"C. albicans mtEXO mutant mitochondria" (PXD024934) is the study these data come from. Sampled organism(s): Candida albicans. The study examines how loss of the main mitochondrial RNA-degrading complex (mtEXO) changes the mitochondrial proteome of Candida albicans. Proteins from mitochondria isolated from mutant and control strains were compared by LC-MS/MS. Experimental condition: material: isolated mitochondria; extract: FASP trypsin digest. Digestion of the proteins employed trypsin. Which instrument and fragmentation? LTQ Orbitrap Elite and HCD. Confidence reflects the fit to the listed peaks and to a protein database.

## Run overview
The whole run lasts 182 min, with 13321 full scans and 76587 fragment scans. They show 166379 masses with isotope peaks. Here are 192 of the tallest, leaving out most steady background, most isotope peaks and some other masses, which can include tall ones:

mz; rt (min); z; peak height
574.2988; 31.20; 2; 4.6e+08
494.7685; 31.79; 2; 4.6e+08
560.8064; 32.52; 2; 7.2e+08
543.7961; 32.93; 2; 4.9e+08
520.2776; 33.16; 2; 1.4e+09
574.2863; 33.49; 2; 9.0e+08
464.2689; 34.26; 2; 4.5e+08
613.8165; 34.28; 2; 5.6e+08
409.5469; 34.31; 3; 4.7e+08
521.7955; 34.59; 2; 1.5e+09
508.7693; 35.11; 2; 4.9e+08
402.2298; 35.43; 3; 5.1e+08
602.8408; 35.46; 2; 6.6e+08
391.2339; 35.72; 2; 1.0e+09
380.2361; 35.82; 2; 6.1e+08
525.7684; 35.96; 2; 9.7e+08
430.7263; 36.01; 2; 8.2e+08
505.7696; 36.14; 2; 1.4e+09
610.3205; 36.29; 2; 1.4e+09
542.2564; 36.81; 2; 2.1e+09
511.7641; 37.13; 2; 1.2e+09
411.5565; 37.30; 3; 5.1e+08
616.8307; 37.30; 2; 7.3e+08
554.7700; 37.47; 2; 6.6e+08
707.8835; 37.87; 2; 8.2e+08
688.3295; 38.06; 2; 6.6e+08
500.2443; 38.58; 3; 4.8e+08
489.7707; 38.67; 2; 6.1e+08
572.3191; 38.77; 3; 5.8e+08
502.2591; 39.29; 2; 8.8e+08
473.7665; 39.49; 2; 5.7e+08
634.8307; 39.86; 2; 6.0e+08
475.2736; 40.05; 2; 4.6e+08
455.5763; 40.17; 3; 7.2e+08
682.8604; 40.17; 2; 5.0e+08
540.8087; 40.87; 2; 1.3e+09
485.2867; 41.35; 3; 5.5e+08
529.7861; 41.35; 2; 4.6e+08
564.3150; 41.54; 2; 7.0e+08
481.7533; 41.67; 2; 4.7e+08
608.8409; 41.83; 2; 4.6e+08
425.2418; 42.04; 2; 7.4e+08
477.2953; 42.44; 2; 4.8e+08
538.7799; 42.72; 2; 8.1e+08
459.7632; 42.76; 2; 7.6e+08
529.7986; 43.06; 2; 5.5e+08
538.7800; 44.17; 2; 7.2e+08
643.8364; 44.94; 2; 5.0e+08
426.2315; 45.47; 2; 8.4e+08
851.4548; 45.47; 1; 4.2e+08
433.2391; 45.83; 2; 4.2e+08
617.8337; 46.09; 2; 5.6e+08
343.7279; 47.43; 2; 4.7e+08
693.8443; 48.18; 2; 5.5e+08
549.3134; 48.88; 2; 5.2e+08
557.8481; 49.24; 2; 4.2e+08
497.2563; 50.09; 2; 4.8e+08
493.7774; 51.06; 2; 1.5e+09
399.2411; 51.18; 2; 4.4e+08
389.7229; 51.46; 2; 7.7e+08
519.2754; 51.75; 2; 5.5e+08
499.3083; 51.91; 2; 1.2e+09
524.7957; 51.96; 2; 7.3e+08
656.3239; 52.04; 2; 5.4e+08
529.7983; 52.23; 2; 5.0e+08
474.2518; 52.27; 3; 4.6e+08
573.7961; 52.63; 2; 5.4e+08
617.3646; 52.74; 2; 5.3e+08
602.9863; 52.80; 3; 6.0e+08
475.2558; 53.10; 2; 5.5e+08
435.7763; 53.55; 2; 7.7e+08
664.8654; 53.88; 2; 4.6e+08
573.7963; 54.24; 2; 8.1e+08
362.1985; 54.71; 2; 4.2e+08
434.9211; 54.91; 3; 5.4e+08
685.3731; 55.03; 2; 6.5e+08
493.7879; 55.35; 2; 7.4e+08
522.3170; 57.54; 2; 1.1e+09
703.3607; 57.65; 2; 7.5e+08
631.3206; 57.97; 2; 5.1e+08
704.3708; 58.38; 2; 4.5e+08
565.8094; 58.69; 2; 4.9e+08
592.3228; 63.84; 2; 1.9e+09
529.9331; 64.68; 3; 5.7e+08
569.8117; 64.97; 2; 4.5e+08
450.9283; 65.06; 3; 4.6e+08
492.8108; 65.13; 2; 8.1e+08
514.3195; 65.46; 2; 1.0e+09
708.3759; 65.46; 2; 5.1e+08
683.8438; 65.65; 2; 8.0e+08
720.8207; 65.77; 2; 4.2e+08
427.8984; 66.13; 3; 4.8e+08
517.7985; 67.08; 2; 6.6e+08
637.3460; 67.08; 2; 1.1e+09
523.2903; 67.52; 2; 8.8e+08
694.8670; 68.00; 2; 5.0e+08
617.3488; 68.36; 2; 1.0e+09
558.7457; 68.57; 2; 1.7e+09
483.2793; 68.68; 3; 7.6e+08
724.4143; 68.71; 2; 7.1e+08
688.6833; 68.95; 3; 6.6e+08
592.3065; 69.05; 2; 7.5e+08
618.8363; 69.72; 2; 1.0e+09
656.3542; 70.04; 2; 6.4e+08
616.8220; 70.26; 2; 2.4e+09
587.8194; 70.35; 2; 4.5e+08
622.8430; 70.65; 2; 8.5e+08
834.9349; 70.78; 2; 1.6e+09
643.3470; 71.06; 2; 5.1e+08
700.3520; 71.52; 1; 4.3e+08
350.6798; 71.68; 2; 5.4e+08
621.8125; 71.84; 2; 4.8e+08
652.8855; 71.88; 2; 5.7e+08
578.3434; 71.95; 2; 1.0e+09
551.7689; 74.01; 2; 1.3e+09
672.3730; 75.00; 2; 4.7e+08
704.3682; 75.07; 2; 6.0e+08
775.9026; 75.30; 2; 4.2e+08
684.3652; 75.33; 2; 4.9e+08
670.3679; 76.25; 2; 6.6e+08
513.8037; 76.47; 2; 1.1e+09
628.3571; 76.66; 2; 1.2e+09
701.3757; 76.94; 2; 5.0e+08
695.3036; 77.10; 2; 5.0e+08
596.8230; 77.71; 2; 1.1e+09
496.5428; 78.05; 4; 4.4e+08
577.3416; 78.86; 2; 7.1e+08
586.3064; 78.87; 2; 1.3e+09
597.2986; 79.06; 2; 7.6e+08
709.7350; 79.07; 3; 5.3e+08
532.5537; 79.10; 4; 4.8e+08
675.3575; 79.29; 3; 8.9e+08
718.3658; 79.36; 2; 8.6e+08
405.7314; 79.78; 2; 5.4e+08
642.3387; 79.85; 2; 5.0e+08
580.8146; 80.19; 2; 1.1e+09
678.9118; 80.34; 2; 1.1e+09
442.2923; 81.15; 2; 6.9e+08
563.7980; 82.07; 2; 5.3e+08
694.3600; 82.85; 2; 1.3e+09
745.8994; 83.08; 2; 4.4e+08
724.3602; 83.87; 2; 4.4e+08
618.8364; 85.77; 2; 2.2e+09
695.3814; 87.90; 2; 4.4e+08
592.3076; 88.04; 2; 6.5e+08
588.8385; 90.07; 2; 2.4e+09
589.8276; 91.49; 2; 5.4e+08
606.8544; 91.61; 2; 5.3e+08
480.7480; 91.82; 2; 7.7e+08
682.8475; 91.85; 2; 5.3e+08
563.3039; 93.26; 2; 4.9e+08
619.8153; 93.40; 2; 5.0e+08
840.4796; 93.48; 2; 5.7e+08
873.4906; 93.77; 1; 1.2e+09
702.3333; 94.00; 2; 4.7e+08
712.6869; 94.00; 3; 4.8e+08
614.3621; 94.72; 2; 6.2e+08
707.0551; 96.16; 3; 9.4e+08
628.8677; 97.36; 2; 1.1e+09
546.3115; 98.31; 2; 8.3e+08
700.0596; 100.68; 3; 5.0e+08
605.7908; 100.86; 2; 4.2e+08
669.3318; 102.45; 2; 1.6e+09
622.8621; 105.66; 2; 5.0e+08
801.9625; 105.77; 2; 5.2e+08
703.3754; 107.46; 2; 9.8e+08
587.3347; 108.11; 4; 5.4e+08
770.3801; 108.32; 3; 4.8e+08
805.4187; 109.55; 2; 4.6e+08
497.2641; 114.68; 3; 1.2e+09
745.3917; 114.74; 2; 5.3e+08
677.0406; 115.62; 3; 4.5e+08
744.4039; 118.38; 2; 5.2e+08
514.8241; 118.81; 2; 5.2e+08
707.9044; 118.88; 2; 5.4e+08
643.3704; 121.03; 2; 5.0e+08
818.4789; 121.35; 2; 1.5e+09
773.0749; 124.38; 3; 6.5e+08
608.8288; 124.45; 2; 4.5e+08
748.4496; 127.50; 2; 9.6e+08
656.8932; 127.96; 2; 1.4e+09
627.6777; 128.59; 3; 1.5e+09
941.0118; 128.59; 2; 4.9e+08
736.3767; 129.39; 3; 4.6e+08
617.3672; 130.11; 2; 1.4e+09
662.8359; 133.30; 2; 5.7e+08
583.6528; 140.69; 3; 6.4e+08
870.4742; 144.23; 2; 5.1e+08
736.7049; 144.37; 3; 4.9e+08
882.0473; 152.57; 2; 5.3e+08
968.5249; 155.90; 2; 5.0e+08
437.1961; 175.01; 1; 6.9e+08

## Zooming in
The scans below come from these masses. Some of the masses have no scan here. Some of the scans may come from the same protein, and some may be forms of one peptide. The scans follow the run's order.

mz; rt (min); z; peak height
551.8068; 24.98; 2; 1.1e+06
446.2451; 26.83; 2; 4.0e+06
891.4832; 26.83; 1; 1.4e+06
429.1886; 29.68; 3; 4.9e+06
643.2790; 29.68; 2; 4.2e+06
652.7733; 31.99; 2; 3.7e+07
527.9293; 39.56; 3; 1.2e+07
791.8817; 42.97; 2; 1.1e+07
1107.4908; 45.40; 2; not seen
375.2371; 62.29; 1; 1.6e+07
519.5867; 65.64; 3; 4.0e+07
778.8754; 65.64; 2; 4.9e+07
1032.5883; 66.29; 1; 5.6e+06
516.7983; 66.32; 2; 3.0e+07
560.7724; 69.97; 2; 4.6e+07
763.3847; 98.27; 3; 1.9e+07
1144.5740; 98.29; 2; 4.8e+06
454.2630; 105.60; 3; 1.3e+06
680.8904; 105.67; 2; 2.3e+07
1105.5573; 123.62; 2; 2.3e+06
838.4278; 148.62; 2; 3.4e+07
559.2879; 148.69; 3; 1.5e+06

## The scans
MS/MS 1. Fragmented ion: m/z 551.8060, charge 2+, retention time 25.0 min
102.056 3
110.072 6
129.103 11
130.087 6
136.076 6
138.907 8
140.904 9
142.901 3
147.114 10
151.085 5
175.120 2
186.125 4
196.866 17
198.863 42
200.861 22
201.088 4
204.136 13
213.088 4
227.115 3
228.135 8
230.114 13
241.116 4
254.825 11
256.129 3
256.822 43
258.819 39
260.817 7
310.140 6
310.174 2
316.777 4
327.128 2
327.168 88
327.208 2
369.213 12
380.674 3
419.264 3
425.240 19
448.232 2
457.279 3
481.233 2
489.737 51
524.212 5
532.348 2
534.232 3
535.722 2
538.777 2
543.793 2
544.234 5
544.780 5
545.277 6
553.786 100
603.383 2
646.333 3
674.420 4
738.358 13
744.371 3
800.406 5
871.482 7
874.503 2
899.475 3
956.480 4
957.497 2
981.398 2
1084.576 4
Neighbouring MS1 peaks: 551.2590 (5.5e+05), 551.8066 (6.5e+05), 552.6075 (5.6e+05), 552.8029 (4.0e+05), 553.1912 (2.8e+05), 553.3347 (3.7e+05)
Assignment: YQRPTPGVGK
Estimated confidence: strong
Marked peaks: y1-H2O = 129.103, y1-NH3 = 130.087, Y immonium = 136.076, y1 = 147.114, y2-H2O = 186.125, y2 = 204.136, b3 = 448.232, y5 = 457.279, b5 = 646.333, b7 = 800.406, a8 = 871.482, b8 = 899.475

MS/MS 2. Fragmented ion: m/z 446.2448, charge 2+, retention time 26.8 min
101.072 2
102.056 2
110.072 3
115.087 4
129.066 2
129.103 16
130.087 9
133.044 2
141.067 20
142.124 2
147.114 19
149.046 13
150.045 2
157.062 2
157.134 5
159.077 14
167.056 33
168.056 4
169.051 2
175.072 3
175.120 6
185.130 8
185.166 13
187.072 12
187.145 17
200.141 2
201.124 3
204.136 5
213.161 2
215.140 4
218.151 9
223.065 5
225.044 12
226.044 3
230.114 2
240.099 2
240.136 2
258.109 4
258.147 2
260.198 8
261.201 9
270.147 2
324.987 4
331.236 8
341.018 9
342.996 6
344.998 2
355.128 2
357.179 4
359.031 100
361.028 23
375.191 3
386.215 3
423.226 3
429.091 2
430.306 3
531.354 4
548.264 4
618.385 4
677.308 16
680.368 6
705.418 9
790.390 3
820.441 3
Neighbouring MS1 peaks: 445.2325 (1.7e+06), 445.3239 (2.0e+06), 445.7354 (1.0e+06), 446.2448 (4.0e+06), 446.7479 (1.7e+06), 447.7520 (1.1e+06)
Assignment: ADSSTVLAK
Estimated confidence: very strong
Marked peaks: y1-H2O = 129.103, y1-NH3 = 130.087, y1 = 147.114, a2 = 159.077, b2 = 187.072, y2-H2O = 200.141, y2-NH3 = 201.124, y2 = 218.151, y3 = 331.236, y4 = 430.306, y5 = 531.354, y6 = 618.385, y7 = 705.418, y8 = 820.441

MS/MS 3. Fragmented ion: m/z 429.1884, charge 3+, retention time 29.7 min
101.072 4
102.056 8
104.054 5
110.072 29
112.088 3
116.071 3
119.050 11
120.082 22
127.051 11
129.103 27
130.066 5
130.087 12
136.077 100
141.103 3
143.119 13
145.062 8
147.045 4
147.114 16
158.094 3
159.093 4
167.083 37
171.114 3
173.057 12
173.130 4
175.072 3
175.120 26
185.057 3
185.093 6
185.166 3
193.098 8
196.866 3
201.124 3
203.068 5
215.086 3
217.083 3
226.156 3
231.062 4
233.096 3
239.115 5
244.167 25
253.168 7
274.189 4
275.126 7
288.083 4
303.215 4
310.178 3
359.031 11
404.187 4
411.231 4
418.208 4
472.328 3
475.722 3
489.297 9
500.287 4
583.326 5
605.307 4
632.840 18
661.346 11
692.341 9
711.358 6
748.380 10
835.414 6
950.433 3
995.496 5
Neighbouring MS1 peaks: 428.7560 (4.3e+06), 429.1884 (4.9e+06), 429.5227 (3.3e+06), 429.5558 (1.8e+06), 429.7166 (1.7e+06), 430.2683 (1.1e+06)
Assignment: YGDDSSGDWKR
Estimated confidence: very strong
Marked peaks: R-NH3 immonium = 112.088, Y immonium = 136.077, y1-NH3 = 158.094, W immonium = 159.093, y1 = 175.120, a2 = 193.098, internal GDD = 288.083, y2 = 303.215, y7^2 = 418.208, y8^2 = 475.722, y3 = 489.297, y5 = 661.346, y6 = 748.380, y7 = 835.414, y8 = 950.433

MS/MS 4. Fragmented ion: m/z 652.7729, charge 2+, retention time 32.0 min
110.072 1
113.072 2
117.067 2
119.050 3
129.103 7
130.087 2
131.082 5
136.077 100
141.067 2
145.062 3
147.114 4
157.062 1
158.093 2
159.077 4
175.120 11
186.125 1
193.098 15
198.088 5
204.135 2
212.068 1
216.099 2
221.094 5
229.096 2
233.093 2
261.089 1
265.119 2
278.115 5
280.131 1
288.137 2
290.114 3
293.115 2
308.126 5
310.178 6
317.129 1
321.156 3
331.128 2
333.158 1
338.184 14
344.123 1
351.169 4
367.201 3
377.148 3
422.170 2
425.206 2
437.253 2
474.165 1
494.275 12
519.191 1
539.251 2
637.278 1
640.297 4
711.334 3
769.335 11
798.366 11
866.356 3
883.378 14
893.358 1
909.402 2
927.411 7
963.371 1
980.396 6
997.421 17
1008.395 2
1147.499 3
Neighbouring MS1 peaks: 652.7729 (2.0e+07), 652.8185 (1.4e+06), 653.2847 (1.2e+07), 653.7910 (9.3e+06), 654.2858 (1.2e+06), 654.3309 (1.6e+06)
Assignment: SGYNNDC(cam)GVYR
Estimated confidence: very strong
Marked peaks: a2 = 117.067, Y immonium = 136.077, b2 = 145.062, y1-NH3 = 158.093, y1 = 175.120, internal GY-CO = 193.098, internal GY = 221.094, internal NN = 229.096, internal YN = 278.115, a3 = 280.131, b3-H2O = 290.114, b3 = 308.126, internal C(cam)GV = 317.129, y2-NH3 = 321.156, y2 = 338.184, internal NND = 344.123, b4 = 422.170, y3 = 437.253, y4 = 494.275, b5-NH3 = 519.191, y5-NH3 = 637.278, y6 = 769.335, y7-NH3 = 866.356, y7 = 883.378, y8-NH3 = 980.396, y8 = 997.421
Probable co-eluting peptide: ASGYESATNDYK, charge 2, m/z 653.29; its peaks: y1 = 147.114, b2 = 159.077, b3 = 216.099, y2 = 310.178, y3 = 425.206, y4 = 539.251, y5 = 640.297, y6 = 711.334, y7 = 798.366, y8 = 927.411, y10 = 1147.499

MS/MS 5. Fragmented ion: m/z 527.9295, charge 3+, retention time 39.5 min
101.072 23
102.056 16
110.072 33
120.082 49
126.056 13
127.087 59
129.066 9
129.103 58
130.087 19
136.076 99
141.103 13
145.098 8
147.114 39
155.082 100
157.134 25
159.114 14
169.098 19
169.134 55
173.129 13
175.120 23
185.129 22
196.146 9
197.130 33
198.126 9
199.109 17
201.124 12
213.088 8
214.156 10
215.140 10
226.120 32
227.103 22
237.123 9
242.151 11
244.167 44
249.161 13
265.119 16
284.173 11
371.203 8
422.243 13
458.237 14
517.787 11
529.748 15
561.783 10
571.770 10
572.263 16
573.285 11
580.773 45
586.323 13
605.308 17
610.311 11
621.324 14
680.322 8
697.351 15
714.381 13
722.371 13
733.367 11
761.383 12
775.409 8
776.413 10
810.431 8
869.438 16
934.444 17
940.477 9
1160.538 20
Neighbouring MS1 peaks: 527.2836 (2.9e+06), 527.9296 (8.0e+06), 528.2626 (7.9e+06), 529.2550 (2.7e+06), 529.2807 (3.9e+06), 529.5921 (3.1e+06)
Assignment: GPAPVPESNGAFSSHK
Estimated confidence: very strong
Marked peaks: E immonium = 102.056, H immonium = 110.072, F immonium = 120.082, a2 = 127.087, y1-H2O = 129.103, y1-NH3 = 130.087, y1 = 147.114, b2 = 155.082, a3 = 198.126, b3 = 226.120, y2 = 284.173, y3 = 371.203, b5 = 422.243, y4 = 458.237, y11-H2O^2 = 571.770, y11-NH3^2 = 572.263, y11^2 = 580.773, y5 = 605.308, y7 = 733.367, y9 = 934.444, y11 = 1160.538

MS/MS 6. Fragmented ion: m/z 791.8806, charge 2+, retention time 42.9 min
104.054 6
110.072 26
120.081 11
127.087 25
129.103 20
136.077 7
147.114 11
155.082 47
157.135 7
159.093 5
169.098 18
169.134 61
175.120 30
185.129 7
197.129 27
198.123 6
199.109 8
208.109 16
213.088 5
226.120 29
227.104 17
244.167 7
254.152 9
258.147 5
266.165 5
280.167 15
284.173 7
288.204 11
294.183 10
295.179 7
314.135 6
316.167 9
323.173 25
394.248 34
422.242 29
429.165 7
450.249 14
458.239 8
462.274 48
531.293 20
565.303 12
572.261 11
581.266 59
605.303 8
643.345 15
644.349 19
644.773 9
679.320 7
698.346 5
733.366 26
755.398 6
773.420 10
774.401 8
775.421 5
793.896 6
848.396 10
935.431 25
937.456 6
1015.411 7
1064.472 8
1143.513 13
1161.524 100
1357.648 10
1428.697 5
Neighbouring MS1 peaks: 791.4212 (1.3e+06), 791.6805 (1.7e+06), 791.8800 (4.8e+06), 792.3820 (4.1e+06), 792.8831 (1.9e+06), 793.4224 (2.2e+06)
Compared with scan 5, this peptide measures about 0.98 Da heavier. Recurring here: that scan's b2, b3, b5, y1, y2, y4, y5 and y7. Moved by the same mass, divided by the ion's charge: that scan's y9 to 935.431, y11 to 1161.524, y11^2 to 581.266.
Assignment: GPAPVPESN(deam)GAFSSHK
Estimated confidence: very strong
Marked peaks: H immonium = 110.072, F immonium = 120.081, a2 = 127.087, y1-H2O = 129.103, y1 = 147.114, b2 = 155.082, internal PA = 169.098, internal PV-CO = 169.134, internal PV = 197.129, a3 = 198.123, internal PE-CO = 199.109, b3-H2O = 208.109, b3 = 226.120, internal PE = 227.104, y2-H2O = 266.165, y2 = 284.173, internal PVP = 294.183, a4 = 295.179, internal PES = 314.135, b4 = 323.173, a5 = 394.248, b5 = 422.242, internal PESN(deam) = 429.165, y4 = 458.239, internal PAPVP = 462.274, y11-H2O^2 = 572.261, y11^2 = 581.266, y5 = 605.303, y13^2 = 679.320, y7 = 733.366, y8 = 848.396, y9 = 935.431, y10 = 1064.472, y11-H2O = 1143.513, y11 = 1161.524, y13 = 1357.648

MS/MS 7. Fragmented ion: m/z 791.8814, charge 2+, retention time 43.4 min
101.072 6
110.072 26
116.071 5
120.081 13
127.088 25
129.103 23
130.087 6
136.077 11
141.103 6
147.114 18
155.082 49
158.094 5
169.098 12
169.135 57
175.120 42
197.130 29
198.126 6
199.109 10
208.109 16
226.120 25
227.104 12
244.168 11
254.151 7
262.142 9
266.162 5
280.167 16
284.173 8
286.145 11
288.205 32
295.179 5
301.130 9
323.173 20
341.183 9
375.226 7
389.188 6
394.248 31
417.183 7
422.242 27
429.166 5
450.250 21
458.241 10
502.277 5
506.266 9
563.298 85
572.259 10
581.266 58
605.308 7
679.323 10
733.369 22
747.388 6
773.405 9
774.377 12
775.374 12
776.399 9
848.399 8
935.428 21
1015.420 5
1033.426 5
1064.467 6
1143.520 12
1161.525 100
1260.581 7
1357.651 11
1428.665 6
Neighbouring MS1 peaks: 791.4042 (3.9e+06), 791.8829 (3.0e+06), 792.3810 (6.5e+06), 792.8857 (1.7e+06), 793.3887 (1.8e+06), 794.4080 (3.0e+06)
Same precursor as scan 6. Shared peaks include that scan's y7, y8, y9, y10, y11, y11^2, y13 and y13^2.
Assignment: GPAPVPESN(deam)GAFSSHK
Estimated confidence: very strong
Marked peaks: H immonium = 110.072, F immonium = 120.081, a2 = 127.088, y1-H2O = 129.103, y1-NH3 = 130.087, internal PA-CO = 141.103, y1 = 147.114, b2 = 155.082, internal PA = 169.098, internal PV-CO = 169.135, internal PV = 197.130, a3 = 198.126, internal PE-CO = 199.109, b3-H2O = 208.109, b3 = 226.120, internal PE = 227.104, y2-H2O = 266.162, y2 = 284.173, a4 = 295.179, b4 = 323.173, a5 = 394.248, b5 = 422.242, internal PESN(deam) = 429.166, y4 = 458.241, y11-H2O^2 = 572.259, y11^2 = 581.266, y5 = 605.308, y13^2 = 679.323, y7 = 733.369, y8 = 848.399, y9 = 935.428, y10 = 1064.467, y11-H2O = 1143.520, y11 = 1161.525, y12 = 1260.581, y13 = 1357.651

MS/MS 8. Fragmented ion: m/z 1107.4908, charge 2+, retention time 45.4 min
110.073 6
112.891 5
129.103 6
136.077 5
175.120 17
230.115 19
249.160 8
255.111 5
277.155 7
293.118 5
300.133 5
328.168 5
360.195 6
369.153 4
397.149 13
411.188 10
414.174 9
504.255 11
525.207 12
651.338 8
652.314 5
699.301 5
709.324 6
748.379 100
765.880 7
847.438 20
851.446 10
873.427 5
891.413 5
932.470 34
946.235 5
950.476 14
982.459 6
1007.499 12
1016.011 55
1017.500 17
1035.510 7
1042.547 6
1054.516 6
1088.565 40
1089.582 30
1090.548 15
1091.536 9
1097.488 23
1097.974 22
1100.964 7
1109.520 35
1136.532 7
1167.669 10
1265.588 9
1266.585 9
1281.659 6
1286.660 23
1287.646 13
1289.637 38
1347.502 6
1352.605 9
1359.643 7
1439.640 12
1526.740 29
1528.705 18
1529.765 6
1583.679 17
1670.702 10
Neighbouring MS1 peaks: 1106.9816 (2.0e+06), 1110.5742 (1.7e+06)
Assignment: QGGGNQSGSSSESSDVPFGGSQR as its M+2 isotope
Estimated confidence: very strong
Marked peaks: y1 = 175.120, b4 = 300.133, b5-NH3 = 397.149, b5 = 414.174, y5 = 504.255, b6-NH3 = 525.207, y7 = 748.379, y8 = 847.438, p-H2O^2 = 1097.488, p-NH3^2 = 1097.974, y11 = 1136.532, y12 = 1265.588, y12 iso1 = 1266.585, b15-H2O = 1347.502, y13 = 1352.605, y14 = 1439.640, y16 = 1583.679, y17 = 1670.702

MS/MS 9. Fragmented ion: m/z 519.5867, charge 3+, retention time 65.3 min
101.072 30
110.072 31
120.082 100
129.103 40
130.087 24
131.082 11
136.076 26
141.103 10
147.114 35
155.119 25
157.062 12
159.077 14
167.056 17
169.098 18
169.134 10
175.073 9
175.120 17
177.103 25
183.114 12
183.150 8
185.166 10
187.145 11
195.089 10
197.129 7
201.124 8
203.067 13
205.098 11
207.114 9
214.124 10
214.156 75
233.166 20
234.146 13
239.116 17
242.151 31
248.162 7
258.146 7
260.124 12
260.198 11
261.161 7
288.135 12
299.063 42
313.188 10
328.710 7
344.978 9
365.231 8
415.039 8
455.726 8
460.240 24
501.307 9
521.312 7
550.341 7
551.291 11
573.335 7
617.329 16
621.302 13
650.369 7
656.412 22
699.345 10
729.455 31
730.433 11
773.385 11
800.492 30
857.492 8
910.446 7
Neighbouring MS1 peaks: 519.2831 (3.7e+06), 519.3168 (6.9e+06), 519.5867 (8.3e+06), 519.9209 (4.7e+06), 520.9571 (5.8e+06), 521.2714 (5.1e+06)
Assignment: SDIPAYHGFYGTTK
Estimated confidence: strong
Marked peaks: H immonium = 110.072, F immonium = 120.082, y1-H2O = 129.103, y1-NH3 = 130.087, Y immonium = 136.076, y1 = 147.114, a2 = 175.073, b2 = 203.067, y2 = 248.162, internal GTT = 260.124, y8^2 = 455.726, y11^2 = 621.302, y6-NH3 = 699.345, y7 = 773.385, y8 = 910.446

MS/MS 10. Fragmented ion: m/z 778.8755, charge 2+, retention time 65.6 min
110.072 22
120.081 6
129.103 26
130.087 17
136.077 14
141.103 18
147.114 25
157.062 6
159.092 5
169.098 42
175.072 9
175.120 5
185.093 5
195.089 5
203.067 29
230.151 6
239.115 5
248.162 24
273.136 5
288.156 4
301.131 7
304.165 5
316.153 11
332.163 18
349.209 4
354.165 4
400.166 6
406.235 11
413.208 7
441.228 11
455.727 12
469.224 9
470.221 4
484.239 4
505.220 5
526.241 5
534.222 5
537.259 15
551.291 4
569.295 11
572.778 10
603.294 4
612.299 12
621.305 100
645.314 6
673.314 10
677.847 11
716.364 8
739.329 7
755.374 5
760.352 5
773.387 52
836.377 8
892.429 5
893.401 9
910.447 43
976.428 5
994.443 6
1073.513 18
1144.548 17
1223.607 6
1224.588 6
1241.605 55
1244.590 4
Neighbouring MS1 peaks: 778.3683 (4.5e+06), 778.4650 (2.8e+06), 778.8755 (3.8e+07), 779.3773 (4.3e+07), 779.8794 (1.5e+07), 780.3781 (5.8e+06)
The same neutral mass as scan 9, in a different charge state and at about the same time. The peaks in common include scan 9's b2, y1, y2, y7, y8, y8^2 and y11^2.
Assignment: SDIPAYHGFYGTTK
Estimated confidence: very strong
Marked peaks: H immonium = 110.072, F immonium = 120.081, y1-H2O = 129.103, y1-NH3 = 130.087, Y immonium = 136.077, internal PA-CO = 141.103, y1 = 147.114, internal PA = 169.098, a2 = 175.072, internal HG = 195.089, b2 = 203.067, y2-H2O = 230.151, y2 = 248.162, internal YH-CO = 273.136, a3 = 288.156, internal YH = 301.131, b3 = 316.153, internal PAY = 332.163, y3 = 349.209, y4 = 406.235, b4 = 413.208, y8^2 = 455.727, internal PAYH = 469.224, b5 = 484.239, internal YHGF = 505.220, internal PAYHG = 526.241, y9^2 = 537.259, y5-H2O = 551.291, y5 = 569.295, y10^2 = 572.778, y11-H2O^2 = 612.299, y11^2 = 621.305, internal PAYHGF = 673.314, y12^2 = 677.847, y6 = 716.364, y7-H2O = 755.374, y7 = 773.387, y8-H2O = 892.429, y8 = 910.447, y9 = 1073.513, y10 = 1144.548, y11 = 1241.605

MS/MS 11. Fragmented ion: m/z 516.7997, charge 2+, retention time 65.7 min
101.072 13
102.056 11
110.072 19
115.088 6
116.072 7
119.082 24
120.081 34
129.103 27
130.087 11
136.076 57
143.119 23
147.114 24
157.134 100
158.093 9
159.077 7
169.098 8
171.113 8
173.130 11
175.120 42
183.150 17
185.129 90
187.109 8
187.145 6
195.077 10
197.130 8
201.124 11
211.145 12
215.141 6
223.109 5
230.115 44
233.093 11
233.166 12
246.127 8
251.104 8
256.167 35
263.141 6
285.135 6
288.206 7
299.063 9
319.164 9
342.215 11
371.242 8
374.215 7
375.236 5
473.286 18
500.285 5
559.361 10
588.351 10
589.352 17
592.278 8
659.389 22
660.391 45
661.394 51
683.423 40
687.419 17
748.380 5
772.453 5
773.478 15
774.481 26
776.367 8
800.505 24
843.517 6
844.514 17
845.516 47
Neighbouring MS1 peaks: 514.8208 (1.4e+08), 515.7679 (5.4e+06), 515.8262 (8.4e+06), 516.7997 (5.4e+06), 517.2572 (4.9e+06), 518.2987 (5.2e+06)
Assignment: YSVPIVAAGR
Estimated confidence: very strong
Marked peaks: Y immonium = 136.076, y1-NH3 = 158.093, y1 = 175.120, a2 = 223.109, b2-H2O = 233.093, b2 = 251.104, y7^2 = 342.215, y4 = 374.215, y5 = 473.286, y7 = 683.423

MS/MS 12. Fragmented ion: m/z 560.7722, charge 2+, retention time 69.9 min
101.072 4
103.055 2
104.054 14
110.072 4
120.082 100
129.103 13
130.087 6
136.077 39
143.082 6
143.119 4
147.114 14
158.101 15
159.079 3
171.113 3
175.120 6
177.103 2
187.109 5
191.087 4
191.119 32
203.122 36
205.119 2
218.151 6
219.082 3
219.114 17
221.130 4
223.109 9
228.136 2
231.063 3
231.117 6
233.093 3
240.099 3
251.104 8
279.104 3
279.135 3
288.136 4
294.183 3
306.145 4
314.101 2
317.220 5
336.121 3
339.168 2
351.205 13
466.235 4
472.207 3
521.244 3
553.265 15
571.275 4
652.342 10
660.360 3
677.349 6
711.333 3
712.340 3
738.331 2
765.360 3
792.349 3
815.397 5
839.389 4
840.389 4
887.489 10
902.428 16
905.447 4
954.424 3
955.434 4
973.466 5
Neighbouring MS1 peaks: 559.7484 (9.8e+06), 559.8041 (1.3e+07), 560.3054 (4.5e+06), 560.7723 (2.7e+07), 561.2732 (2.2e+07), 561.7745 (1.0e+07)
Assignment: FASYVSDGFK
Estimated confidence: very strong
Marked peaks: F immonium = 120.082, y1-H2O = 129.103, y1-NH3 = 130.087, Y immonium = 136.077, y1 = 147.114, internal AS = 159.079, internal VS = 187.109, a2 = 191.119, b2 = 219.114, internal SY-CO = 223.109, internal SY-H2O = 233.093, internal SY = 251.104, b3-H2O = 288.136, y2 = 294.183, b3 = 306.145, y3 = 351.205, y4 = 466.235, y5 = 553.265, y7 = 815.397, y8 = 902.428, y9 = 973.466

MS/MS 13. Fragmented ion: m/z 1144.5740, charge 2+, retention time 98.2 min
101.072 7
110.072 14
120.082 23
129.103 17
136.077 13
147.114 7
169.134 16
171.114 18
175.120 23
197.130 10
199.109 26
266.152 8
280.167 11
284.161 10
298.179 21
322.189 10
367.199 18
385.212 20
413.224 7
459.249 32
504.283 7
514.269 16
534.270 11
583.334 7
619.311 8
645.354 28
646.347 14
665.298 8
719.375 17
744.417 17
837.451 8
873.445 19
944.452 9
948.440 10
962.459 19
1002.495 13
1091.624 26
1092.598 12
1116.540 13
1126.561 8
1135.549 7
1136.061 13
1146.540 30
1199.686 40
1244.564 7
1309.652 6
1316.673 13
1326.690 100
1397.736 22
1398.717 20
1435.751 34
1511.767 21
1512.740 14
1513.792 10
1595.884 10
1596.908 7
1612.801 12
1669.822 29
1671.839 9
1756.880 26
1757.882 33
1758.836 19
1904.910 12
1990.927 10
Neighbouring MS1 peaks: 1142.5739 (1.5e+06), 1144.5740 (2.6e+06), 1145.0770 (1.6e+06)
Assignment: TPVSFSGTNAPLNEEVSVHFR
Estimated confidence: very strong
Marked peaks: H immonium = 110.072, F immonium = 120.082, internal PV-CO = 169.134, a2 = 171.114, y1 = 175.120, internal PV = 197.130, b2 = 199.109, internal PVS-H2O = 266.152, b3-H2O = 280.167, internal PVS = 284.161, b3 = 298.179, y2 = 322.189, b4-H2O = 367.199, b4 = 385.212, y3 = 459.249, b5-H2O = 514.269, b6 = 619.311, y5 = 645.354, y6 = 744.417, y7 = 873.445, b10-H2O = 944.452, b10 = 962.459, y8 = 1002.495, y9 = 1116.540, p-H2O^2 = 1135.549, p-NH3^2 = 1136.061, y11-NH3 = 1309.652, y11 = 1326.690, y12 = 1397.736, y13 = 1511.767, y14 = 1612.801, y15 = 1669.822, y16 = 1756.880, y16 iso1 = 1757.882, y18 = 1990.927

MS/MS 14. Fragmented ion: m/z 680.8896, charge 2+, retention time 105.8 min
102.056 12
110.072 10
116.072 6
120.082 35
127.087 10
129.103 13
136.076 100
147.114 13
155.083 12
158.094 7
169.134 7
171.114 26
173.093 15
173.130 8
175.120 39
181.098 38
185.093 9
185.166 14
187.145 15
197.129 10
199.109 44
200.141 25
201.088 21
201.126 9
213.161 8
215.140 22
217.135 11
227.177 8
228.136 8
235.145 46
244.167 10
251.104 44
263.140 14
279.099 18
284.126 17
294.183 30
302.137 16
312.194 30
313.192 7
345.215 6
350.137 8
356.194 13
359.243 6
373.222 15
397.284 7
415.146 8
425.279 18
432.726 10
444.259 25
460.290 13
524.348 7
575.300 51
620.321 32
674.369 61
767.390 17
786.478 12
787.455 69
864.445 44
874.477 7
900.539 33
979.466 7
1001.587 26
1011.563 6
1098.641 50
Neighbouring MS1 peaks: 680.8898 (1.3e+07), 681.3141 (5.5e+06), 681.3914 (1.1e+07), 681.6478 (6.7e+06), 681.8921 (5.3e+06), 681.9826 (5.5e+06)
Assignment: VYPTILVMAPTR
Estimated confidence: very strong
Marked peaks: Y immonium = 136.076, y1-NH3 = 158.094, internal PT-CO = 171.114, y1 = 175.120, internal PT-H2O = 181.098, internal LV-CO = 185.166, internal TI-CO = 187.145, internal TI-H2O = 197.129, internal PT = 199.109, internal LV = 213.161, internal TI = 215.140, internal IL = 227.177, a2 = 235.145, b2 = 263.140, internal PTI-H2O = 294.183, internal PTI = 312.194, y3-NH3 = 356.194, y3 = 373.222, internal PTIL = 425.279, y4 = 444.259, internal PTILV = 524.348, y5 = 575.300, y6 = 674.369, b7 = 786.478, y7 = 787.455, y8 = 900.539, y9 = 1001.587, y10 = 1098.641

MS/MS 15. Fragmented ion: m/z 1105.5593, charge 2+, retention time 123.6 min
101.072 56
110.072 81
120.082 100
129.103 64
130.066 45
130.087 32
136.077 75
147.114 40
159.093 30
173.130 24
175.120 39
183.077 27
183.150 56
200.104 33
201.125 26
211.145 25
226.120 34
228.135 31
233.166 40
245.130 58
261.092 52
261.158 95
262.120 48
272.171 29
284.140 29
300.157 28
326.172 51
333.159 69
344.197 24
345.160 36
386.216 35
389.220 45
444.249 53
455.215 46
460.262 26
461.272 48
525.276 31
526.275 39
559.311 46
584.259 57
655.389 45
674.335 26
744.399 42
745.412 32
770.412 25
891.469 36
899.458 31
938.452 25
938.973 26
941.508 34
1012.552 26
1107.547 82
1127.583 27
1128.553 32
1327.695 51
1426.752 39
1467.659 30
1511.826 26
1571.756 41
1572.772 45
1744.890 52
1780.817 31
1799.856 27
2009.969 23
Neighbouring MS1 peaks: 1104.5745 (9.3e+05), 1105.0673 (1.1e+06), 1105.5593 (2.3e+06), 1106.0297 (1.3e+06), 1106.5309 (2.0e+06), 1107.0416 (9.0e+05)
Assignment: unknown
Part of the spectrum fits: LFQAVDSHSGYDFPWSLNK, charge 2, m/z 1106.03; its peaks: y1 = 147.114, b2 = 261.158, b3 = 389.220, y4 = 461.272, y6 = 744.399, y7 = 891.469, b13 = 1467.659

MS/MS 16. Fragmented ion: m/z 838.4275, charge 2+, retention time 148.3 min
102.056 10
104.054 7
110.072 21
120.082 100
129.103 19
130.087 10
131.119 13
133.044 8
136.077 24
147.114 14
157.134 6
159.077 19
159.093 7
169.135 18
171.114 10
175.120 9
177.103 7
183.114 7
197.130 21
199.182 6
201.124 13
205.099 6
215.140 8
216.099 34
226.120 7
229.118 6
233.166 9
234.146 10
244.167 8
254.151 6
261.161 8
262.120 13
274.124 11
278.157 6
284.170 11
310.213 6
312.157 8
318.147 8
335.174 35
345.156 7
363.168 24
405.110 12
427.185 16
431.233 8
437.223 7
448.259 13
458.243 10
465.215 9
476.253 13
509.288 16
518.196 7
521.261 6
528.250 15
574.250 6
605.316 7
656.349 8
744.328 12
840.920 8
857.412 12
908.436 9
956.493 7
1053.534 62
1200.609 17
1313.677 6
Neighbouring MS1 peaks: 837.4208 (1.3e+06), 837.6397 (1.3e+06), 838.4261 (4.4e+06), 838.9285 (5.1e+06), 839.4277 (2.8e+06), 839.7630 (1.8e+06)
Assignment: TGGFLFPVLSESYMK
Estimated confidence: very strong
Marked peaks: E immonium = 102.056, M immonium = 104.054, F immonium = 120.082, y1-H2O = 129.103, y1-NH3 = 130.087, Y immonium = 136.077, y1 = 147.114, b2 = 159.077, internal PV-CO = 169.135, internal GF-CO = 177.103, internal LS-H2O = 183.114, internal PV = 197.130, internal LS = 201.124, internal GF = 205.099, b3 = 216.099, internal FL-CO = 233.166, internal FL = 261.161, internal GGF = 262.120, y2 = 278.157, internal PVL = 310.213, a4 = 335.174, b4-H2O = 345.156, b4 = 363.168, a5 = 448.259, b5-H2O = 458.243, b5 = 476.253, y4 = 528.250, b6-H2O = 605.316, y6 = 744.328, y7 = 857.412, y9 = 1053.534, y10 = 1200.609, y11 = 1313.677

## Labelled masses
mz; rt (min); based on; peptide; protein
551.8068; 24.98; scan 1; YQRPTPGVGK; DED1
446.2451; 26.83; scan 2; ADSSTVLAK; PGA52
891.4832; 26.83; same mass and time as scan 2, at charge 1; ADSSTVLAK; PGA52
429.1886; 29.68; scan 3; YGDDSSGDWKR; PGA52
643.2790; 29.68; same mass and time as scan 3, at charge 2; YGDDSSGDWKR; PGA52
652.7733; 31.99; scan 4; SGYNNDC(cam)GVYR; PGA52
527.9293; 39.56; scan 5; GPAPVPESNGAFSSHK; DED1
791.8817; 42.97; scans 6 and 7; GPAPVPESN(deam)GAFSSHK; DED1
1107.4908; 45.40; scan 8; QGGGNQSGSSSESSDVPFGGSQR as its M+2 isotope; DED1
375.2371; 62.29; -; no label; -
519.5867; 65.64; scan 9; SDIPAYHGFYGTTK; PGA52
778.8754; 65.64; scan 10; SDIPAYHGFYGTTK; PGA52
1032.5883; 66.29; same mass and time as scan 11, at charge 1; YSVPIVAAGR; DED1
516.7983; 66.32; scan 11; YSVPIVAAGR; DED1
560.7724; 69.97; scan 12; FASYVSDGFK; PGA52
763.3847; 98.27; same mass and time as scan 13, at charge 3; TPVSFSGTNAPLNEEVSVHFR; PGA52
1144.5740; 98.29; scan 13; TPVSFSGTNAPLNEEVSVHFR; PGA52
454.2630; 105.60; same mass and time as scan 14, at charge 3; VYPTILVMAPTR; DED1
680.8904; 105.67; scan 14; VYPTILVMAPTR; DED1
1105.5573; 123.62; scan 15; no label; -
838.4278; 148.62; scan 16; TGGFLFPVLSESYMK; DED1
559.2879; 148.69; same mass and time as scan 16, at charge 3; TGGFLFPVLSESYMK; DED1

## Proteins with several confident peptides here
- Scans 1, 5, 6, 7, 8, 11, 14 and 16: 6 peptides of ATP-dependent RNA helicase DED1 (DED1, Q5A4E2). These scans cover residues 42-64, 122-131, 215-224 and 237-279 of its 672 residues.
- Scans 2, 3, 4, 9, 10, 12 and 13: 6 peptides of Probable circularly permuted 1,3-beta-glucanase PGA52 (PGA52, Q59L72). These scans cover residues 57-77, 85-105, 147-155 and 176-200 of its 384 residues.